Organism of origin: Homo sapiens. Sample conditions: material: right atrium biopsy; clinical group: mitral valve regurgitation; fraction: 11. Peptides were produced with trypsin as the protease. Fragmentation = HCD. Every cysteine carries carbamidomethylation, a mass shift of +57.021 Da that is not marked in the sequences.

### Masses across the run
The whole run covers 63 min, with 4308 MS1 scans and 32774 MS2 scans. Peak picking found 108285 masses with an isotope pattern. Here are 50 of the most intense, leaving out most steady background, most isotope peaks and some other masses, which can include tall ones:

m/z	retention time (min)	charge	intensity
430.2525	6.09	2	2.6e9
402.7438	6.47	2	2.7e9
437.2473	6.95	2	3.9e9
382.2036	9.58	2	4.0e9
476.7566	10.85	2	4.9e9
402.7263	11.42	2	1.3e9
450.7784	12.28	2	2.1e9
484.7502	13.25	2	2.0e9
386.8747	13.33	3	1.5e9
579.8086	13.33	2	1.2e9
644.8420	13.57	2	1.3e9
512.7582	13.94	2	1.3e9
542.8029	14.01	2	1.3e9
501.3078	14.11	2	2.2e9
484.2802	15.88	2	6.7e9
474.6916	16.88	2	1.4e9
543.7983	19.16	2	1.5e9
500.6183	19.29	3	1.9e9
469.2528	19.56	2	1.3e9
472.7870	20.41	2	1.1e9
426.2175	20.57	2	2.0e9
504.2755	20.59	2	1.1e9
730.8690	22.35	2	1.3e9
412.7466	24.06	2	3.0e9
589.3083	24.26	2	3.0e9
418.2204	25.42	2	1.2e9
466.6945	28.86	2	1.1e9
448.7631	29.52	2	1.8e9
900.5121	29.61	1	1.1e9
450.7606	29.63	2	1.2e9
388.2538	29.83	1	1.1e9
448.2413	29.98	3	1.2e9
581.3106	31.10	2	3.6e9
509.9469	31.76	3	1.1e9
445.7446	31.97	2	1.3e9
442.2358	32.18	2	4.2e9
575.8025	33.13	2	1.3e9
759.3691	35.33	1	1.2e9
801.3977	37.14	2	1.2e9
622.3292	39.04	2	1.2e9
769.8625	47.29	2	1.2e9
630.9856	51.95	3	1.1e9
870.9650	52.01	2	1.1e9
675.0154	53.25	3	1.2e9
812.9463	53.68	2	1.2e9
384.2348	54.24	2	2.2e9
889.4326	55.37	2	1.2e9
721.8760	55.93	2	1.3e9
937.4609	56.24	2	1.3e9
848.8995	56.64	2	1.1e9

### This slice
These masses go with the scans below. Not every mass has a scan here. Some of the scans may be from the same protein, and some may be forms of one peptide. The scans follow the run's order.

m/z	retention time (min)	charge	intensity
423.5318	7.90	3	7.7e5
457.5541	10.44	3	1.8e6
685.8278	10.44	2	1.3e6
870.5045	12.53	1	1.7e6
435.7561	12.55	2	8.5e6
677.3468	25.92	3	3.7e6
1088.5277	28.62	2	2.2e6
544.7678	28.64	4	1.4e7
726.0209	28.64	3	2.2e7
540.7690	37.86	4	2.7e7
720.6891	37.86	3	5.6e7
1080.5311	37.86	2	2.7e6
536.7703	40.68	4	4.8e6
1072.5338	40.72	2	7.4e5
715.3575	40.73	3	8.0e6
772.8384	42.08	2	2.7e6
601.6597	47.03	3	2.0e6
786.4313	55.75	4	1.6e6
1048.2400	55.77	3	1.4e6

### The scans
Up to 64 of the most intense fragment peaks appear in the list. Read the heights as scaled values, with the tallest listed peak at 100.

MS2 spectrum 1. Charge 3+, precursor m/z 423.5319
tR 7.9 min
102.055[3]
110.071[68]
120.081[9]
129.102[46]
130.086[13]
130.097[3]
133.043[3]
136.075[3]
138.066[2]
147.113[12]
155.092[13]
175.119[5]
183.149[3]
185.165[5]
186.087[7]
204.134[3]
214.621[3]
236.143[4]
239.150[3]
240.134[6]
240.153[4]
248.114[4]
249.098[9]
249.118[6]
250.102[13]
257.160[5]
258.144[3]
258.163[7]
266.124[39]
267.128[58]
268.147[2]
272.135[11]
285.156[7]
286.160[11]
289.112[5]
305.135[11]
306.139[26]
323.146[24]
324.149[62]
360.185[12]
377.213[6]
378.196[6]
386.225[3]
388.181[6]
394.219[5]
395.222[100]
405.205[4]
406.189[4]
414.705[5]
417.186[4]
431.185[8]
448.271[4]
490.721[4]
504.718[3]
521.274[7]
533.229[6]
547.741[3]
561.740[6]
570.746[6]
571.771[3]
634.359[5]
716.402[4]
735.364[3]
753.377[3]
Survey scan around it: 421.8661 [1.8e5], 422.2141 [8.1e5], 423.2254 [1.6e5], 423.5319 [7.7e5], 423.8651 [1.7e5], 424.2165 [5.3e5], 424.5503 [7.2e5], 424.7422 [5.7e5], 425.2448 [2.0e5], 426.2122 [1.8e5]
Proposed sequence: RRDDASCFGGK (probable)
Peak assignments: 120.08 is immonium F, 129.10 is y1-H2O, 130.09 is y1-NH3, 133.04 is immonium C(cam), 147.11 is y1, 204.13 is y2, 214.62 is b3^2, 272.14 is b4^2, 431.19 is b7^2, 504.72 is b8^2, 533.23 is b9^2, 547.74 is y10-H2O^2, 561.74 is b10^2

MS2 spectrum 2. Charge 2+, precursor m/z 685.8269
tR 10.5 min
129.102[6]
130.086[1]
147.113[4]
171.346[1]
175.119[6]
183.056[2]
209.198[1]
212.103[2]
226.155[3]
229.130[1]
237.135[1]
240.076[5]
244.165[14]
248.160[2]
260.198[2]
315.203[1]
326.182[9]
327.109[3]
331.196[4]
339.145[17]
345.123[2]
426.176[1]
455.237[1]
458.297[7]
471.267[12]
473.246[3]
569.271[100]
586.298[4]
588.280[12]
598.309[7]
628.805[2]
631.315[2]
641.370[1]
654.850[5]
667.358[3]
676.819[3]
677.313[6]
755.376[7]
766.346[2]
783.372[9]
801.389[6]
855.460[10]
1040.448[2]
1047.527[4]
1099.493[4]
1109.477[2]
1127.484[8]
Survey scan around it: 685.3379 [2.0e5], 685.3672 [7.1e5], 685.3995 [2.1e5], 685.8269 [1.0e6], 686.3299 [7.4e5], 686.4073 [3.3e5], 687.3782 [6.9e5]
Proposed sequence: NPSRN[Deamidated]NVPCSPK (probable)
Peak assignments: 129.10 is y1-H2O, 130.09 is y1-NH3, 147.11 is y1, 212.10 is b2, 226.16 is y2-H2O, 244.17 is y2, 327.11 is internal-PCS-H2O, 331.20 is y3, 345.12 is internal-PCS, 455.24 is b4, 588.28 is y5, 628.81 is y11^2, 676.82 is precursor-H2O^2, 677.31 is precursor-NH3^2, 755.38 is a7, 766.35 is b7-NH3, 783.37 is b7, 801.39 is y7, 1040.45 is b9, 1099.49 is a10, 1109.48 is b10-H2O, 1127.48 is b10

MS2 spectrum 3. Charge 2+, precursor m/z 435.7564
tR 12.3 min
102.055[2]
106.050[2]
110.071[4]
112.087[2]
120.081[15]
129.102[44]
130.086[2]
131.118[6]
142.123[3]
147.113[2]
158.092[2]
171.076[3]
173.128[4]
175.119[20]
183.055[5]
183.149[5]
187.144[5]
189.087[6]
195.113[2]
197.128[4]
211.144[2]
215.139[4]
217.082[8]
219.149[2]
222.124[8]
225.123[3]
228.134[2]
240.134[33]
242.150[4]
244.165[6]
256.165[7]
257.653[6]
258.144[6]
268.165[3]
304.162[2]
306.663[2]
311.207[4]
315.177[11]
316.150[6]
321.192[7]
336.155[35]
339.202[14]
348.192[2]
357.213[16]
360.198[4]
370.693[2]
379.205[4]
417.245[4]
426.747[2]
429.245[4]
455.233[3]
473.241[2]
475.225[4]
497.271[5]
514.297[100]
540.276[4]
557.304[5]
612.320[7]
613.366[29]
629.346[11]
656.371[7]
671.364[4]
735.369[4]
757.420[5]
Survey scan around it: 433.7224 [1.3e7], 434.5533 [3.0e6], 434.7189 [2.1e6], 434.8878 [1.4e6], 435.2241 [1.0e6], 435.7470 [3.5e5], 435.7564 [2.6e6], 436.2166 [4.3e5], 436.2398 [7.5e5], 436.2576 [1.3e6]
Proposed sequence: EKVPLER (secure)
Peak assignments: 102.06 is a1, 112.09 is immonium R-NH3, 158.09 is y1-NH3, 175.12 is y1, 183.15 is internal-PL-CO, 197.13 is internal-VP, 211.14 is internal-PL, 240.13 is b2-H2O, 257.65 is y4^2, 258.14 is b2, 304.16 is y2, 339.20 is b3-H2O, 357.21 is b3, 417.25 is y3, 426.75 is precursor-H2O^2, 497.27 is y4-NH3, 514.30 is y4, 613.37 is y5

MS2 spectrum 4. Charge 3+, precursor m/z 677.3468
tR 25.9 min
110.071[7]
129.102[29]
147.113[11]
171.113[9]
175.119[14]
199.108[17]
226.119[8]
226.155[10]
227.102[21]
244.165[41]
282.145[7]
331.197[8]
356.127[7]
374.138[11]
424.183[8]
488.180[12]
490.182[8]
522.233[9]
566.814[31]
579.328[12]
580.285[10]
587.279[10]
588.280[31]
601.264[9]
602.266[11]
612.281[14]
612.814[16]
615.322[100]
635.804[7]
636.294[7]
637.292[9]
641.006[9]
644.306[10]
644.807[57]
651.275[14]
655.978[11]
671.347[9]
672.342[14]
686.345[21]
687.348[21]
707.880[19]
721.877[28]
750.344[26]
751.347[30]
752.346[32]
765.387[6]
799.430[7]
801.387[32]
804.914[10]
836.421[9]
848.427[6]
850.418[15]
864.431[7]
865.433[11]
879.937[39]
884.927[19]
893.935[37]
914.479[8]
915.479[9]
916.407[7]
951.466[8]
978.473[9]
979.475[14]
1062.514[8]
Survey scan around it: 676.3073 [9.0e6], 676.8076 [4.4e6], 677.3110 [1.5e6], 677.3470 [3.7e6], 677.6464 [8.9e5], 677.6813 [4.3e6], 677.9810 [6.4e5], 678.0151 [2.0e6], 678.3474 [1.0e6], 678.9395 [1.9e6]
Compared with scan 2, this peptide measures about 659.38 Da heavier. Recurring here: scan 2's y1, y2, y3, y5 and y7.
Proposed sequence: GSVFLRNPSRN[Deamidated]NVPCSPK (favoured)
Peak assignments: 129.10 is y1-H2O, 147.11 is y1, 226.12 is b3-H2O, 226.16 is y2-H2O, 244.17 is y2, 331.20 is y3, 588.28 is y5, 615.32 is b11^2, 671.35 is precursor-H2O^3, 672.34 is b12^2, 687.35 is y6, 721.88 is b13^2, 801.39 is y7, 850.42 is b15^2, 884.93 is b16-H2O^2, 893.94 is b16^2

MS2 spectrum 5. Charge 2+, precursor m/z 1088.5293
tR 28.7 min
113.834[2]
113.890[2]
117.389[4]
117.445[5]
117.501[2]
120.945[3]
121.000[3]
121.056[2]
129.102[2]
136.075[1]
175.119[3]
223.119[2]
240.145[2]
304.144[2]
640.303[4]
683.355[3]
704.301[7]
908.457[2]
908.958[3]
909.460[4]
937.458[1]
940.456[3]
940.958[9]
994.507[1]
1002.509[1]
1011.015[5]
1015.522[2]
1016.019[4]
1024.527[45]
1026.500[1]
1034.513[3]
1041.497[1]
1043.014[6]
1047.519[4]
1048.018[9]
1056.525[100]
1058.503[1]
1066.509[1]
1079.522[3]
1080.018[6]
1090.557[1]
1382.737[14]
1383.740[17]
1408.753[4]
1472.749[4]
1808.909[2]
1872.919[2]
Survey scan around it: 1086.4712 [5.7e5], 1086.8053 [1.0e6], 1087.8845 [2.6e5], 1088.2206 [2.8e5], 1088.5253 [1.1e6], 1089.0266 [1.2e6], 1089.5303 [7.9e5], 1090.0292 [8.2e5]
Proposed sequence: M[Oxidation]RPSTDTITVM[Oxidation]VENSHGLR (probable)
Peak assignments: 175.12 is y1, 240.15 is b2-CH4SO, 304.14 is b2, 640.30 is b6-CH4SO, 683.36 is y6, 704.30 is b6, 994.51 is y9-CH4SO, 1056.53 is precursor-CH4SO^2, 1058.50 is y9, 1079.52 is precursor-H2O^2, 1080.02 is precursor-NH3^2, 1408.75 is y13-CH4SO, 1472.75 is y13, 1808.91 is y17-CH4SO, 1872.92 is y17

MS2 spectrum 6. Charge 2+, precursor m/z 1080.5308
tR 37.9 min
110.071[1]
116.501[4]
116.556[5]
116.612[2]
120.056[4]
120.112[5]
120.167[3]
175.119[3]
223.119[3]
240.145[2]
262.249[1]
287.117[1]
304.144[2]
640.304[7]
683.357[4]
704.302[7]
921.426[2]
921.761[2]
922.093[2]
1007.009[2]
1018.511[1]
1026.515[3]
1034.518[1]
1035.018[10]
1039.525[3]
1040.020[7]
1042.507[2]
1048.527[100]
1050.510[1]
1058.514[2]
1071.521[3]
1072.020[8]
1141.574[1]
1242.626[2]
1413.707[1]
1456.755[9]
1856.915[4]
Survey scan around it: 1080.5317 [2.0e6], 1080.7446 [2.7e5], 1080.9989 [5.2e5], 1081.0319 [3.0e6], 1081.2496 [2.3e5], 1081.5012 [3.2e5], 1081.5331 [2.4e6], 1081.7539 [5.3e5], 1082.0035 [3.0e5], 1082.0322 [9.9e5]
Against scan 5, this peptide measures about 16.00 Da lighter. The peaks in common include that scan's b2, b6, y1 and y6. Moved by the same mass: that scan's y9 to 1042.51, y13 to 1456.76, y17 to 1856.92.
Proposed sequence: M[Oxidation]RPSTDTITVMVENSHGLR (probable)
Peak assignments: 110.07 is immonium H, 175.12 is y1, 240.15 is b2-CH4SO, 287.12 is b2-NH3, 304.14 is b2, 640.30 is b6-CH4SO, 683.36 is y6, 704.30 is b6, 1007.01 is y18^2, 1042.51 is y9, 1048.53 is precursor-CH4SO^2, 1071.52 is precursor-H2O^2, 1072.02 is precursor-NH3^2, 1141.57 is y10, 1242.63 is y11, 1413.71 is b13-CH4SO, 1456.76 is y13, 1856.92 is y17

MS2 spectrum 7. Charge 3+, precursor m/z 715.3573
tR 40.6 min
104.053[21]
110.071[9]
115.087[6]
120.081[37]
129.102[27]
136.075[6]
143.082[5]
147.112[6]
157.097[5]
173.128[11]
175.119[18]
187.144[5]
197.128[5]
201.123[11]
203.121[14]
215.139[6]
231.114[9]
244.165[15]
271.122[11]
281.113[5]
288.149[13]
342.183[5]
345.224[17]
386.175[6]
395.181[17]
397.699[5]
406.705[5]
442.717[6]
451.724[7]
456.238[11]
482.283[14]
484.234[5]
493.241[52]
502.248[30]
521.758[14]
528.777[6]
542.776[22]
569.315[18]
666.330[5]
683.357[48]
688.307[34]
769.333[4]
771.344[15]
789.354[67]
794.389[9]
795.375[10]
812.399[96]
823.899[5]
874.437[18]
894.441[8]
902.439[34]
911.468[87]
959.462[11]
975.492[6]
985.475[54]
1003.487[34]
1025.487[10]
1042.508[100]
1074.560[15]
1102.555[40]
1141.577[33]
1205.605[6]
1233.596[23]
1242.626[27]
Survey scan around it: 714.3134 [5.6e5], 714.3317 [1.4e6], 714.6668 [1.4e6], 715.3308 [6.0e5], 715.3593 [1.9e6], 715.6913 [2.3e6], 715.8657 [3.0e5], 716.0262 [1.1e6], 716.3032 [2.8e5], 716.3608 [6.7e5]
Against scan 6, the neutral mass is about 16.00 Da lighter. Recurring here: that scan's y1, y6, y9, y10 and y11. Shifted by that mass: scan 6's b2 to 288.15, b6 to 688.31.
Proposed sequence: MRPSTDTITVMVENSHGLR (secure)
Peak assignments: 104.05 is immonium M, 110.07 is immonium H, 173.13 is internal-TV-CO, 175.12 is y1, 187.14 is internal-TI-CO, 197.13 is internal-TI-H2O, 201.12 is internal-TV, 203.12 is internal-VM-CO, 215.14 is internal-TI, 231.11 is internal-VM, 271.12 is b2-NH3, 288.15 is b2, 342.18 is y6^2, 345.22 is y3, 386.18 is b7-H2O^2, 395.18 is b7^2, 397.70 is y7-H2O^2, 406.71 is y7^2, 442.72 is b8-H2O^2, 451.72 is b8^2, 456.24 is y8^2, 482.28 is y4, 493.24 is b9-H2O^2, 502.25 is b9^2, 521.76 is y9^2, 542.78 is b10-H2O^2, 569.32 is y5, 666.33 is y6-NH3, 683.36 is y6, 688.31 is b6, 771.34 is b7-H2O, 789.35 is b7, 794.39 is y7-H2O, 795.38 is y7-NH3, 812.40 is y7, 894.44 is y8-NH3, 902.44 is b8, 911.47 is y8, 975.49 is a9, 985.48 is b18^2, 1003.49 is b9, 1025.49 is y9-NH3, 1042.51 is y9, 1074.56 is a10, 1102.56 is b10, 1141.58 is y10, 1205.61 is a11, 1233.60 is b11, 1242.63 is y11

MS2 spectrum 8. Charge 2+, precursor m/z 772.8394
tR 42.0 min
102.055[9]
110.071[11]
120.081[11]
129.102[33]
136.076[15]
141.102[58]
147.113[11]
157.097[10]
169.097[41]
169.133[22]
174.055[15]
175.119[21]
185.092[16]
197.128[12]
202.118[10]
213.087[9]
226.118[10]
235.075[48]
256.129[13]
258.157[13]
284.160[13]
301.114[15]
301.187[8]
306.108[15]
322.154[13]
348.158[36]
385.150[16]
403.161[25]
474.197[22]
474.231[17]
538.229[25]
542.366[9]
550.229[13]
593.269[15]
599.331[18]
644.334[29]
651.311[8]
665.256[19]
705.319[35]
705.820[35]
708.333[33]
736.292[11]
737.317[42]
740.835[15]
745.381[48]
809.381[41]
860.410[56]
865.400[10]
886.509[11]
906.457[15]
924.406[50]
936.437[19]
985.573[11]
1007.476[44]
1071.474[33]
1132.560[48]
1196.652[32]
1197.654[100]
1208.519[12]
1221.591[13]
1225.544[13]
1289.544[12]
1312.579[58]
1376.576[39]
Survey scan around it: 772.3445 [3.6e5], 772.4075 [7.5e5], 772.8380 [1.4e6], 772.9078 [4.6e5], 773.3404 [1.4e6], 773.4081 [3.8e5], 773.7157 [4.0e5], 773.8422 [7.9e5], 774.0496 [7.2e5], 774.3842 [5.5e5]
Proposed sequence: APSW[Dioxidation]FDTGLSEM[Oxidation]R (probable)
Peak assignments: 102.06 is immonium E, 120.08 is immonium F, 141.10 is a2, 169.10 is b2, 175.12 is y1, 256.13 is b3, 258.16 is y2-CH4SO, 322.15 is y2, 385.15 is internal-PSW[Dioxidation]-H2O, 403.16 is internal-PSW[Dioxidation], 474.20 is b4, 474.23 is y4-CH4SO, 538.23 is y4, 550.23 is internal-PSW[Dioxidation]F, 644.33 is y6-CH4SO, 651.31 is y5, 665.26 is internal-PSW[Dioxidation]FD, 705.32 is y12-CH4SO^2, 705.82 is y12-CH4SO^2 13C, 708.33 is y6, 736.29 is b6, 737.32 is y12^2, 740.84 is precursor-CH4SO^2, 745.38 is y7-CH4SO, 809.38 is y7, 860.41 is y8-CH4SO, 924.41 is y8, 1007.48 is y9-CH4SO, 1071.47 is y9, 1225.54 is y10-CH4SO, 1289.54 is y10, 1312.58 is y11-CH4SO, 1376.58 is y11

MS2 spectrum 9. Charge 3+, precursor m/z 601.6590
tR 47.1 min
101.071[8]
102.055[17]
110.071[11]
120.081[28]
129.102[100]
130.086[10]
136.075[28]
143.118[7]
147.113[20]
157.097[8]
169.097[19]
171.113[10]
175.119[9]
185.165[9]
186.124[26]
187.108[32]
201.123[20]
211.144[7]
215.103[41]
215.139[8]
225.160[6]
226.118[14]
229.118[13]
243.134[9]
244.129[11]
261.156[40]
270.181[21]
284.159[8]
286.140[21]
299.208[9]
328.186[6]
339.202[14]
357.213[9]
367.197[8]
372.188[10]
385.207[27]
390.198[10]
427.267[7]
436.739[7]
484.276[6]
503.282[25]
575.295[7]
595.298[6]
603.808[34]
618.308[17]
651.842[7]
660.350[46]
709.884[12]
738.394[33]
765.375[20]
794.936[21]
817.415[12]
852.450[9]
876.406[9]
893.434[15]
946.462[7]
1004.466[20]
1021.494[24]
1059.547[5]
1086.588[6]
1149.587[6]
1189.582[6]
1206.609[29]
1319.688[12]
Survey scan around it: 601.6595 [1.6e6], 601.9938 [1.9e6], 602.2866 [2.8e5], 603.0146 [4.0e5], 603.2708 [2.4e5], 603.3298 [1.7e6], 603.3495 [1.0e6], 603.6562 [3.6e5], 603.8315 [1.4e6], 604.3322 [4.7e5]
Proposed sequence: VDLGVLGKQQFDLENK (secure)
Peak assignments: 101.07 is immonium Q, 102.06 is immonium E, 120.08 is immonium F, 129.10 is y1-H2O, 130.09 is y1-NH3, 143.12 is internal-LG-CO, 147.11 is y1, 157.10 is internal-GV, 171.11 is internal-LG, 186.12 is internal-GK, 187.11 is a2, 201.12 is internal-DL-CO, 215.10 is b2, 215.14 is internal-LE-CO, 229.12 is internal-DL, 243.13 is internal-LE, 244.13 is y2-NH3, 261.16 is y2, 270.18 is internal-LGV, 286.14 is internal-DLG, 299.21 is internal-LGK, 328.19 is b3, 357.21 is a4, 367.20 is b4-H2O, 372.19 is y3-H2O, 385.21 is b4, 390.20 is y3, 427.27 is internal-LGKQ, 484.28 is b5, 503.28 is y4, 575.30 is y9^2, 595.30 is y10-NH3^2, 603.81 is y10^2, 618.31 is y5, 651.84 is y11-NH3^2, 660.35 is y11^2, 709.88 is y12^2, 738.39 is y13^2, 765.38 is y6, 794.94 is y14^2, 852.45 is y15^2, 876.41 is y7-NH3, 893.43 is y7, 1004.47 is y8-NH3, 1021.49 is y8, 1149.59 is y9, 1189.58 is y10-NH3, 1206.61 is y10, 1319.69 is y11

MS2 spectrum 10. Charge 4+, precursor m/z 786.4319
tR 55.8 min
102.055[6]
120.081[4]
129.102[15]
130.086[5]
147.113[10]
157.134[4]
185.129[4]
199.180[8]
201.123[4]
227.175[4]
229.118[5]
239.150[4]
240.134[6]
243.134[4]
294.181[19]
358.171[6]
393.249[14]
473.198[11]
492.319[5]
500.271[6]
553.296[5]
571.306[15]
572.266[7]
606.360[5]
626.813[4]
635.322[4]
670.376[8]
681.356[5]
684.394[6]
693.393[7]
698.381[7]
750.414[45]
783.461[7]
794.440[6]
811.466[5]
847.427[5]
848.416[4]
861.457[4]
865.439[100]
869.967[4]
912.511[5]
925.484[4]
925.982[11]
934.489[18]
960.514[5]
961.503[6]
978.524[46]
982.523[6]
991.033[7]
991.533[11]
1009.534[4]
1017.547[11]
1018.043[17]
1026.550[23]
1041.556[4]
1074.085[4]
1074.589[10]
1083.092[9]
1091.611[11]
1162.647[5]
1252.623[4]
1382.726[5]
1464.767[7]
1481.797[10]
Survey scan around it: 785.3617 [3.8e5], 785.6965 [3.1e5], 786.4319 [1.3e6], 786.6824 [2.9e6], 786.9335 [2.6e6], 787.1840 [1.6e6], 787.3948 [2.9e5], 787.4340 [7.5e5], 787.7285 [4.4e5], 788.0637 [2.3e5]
Proposed sequence: QKLEAQLTENNIVKEELALLDGSNVVFK (secure)
Peak assignments: 102.06 is immonium E, 120.08 is b2-H2O^2, 129.10 is y1-H2O, 130.09 is y1-NH3, 147.11 is y1, 157.13 is internal-LA-CO, 185.13 is internal-LA, 199.18 is internal-LL-CO, 201.12 is internal-LD-CO, 227.18 is internal-LL, 229.12 is internal-LD, 239.15 is b2-H2O, 240.13 is b2-NH3, 243.13 is internal-LE, 294.18 is y2, 358.17 is internal-GSNV, 393.25 is y3, 492.32 is y4, 500.27 is internal-KEEL, 553.30 is b5-NH3, 606.36 is y5, 626.81 is b11-NH3^2, 635.32 is b11^2, 681.36 is b6-NH3, 693.39 is y6, 698.38 is b6, 750.41 is y7, 794.44 is b7-NH3, 811.47 is b7, 847.43 is y8-H2O, 848.42 is y8-NH3, 861.46 is b15-NH3^2, 865.44 is y8, 869.97 is b15^2, 912.51 is b8, 925.48 is b16-H2O^2, 925.98 is b16-NH3^2, 934.49 is b16^2, 960.51 is y9-H2O, 961.50 is y9-NH3, 978.52 is y9, 982.52 is b17-NH3^2, 991.03 is b17^2, 991.53 is b17^2 13C, 1017.55 is b18-H2O^2, 1018.04 is b18-NH3^2, 1026.55 is b18^2, 1041.56 is b9, 1074.09 is b19-H2O^2, 1074.59 is y10-NH3, 1083.09 is b19^2, 1091.61 is y10, 1162.65 is y11, 1252.62 is b11-NH3, 1382.73 is b12, 1464.77 is b13-NH3, 1481.80 is b13

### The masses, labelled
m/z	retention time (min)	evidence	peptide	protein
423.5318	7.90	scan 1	RRDDASCFGGK	ARVCF
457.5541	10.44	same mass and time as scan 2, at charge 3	NPSRN[Deamidated]NVPCSPK	C4A (or a close relative)
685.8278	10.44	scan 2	NPSRN[Deamidated]NVPCSPK	C4A (or a close relative)
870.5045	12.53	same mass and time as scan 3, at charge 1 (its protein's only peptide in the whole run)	EKVPLER	NDUFAF7 (rests on one peptide)
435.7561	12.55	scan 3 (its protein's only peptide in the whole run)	EKVPLER	NDUFAF7 (rests on one peptide)
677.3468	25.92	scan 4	GSVFLRNPSRN[Deamidated]NVPCSPK (uncertain)	C4A (or a close relative), if the peptide is right
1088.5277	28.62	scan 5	M[Oxidation]RPSTDTITVM[Oxidation]VENSHGLR	C4A (or a close relative)
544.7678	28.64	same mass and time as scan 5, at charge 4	M[Oxidation]RPSTDTITVM[Oxidation]VENSHGLR	C4A (or a close relative)
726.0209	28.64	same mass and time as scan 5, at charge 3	M[Oxidation]RPSTDTITVM[Oxidation]VENSHGLR	C4A (or a close relative)
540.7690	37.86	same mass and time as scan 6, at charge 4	M[Oxidation]RPSTDTITVMVENSHGLR	C4A (or a close relative)
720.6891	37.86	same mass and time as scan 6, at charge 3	M[Oxidation]RPSTDTITVMVENSHGLR	C4A (or a close relative)
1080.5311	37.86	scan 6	M[Oxidation]RPSTDTITVMVENSHGLR	C4A (or a close relative)
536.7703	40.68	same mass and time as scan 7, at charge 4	MRPSTDTITVMVENSHGLR	C4A (or a close relative)
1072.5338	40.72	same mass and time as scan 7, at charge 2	MRPSTDTITVMVENSHGLR	C4A (or a close relative)
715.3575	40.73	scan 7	MRPSTDTITVMVENSHGLR	C4A (or a close relative)
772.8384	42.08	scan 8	APSW[Dioxidation]FDTGLSEM[Oxidation]R	CRYAB
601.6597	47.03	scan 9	VDLGVLGKQQFDLENK	PGM1
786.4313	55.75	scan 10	QKLEAQLTENNIVKEELALLDGSNVVFK	PFDN6
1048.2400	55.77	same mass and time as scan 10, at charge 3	QKLEAQLTENNIVKEELALLDGSNVVFK	PFDN6

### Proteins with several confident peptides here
- Scans 2, 5, 6 and 7: 2 peptides of Complement C4-A (C4A, P0C0L4). These scans cover residues 60-71 and 167-185 of its 1744 residues. Each could also come from a close relative. Scan 4 may belong here too.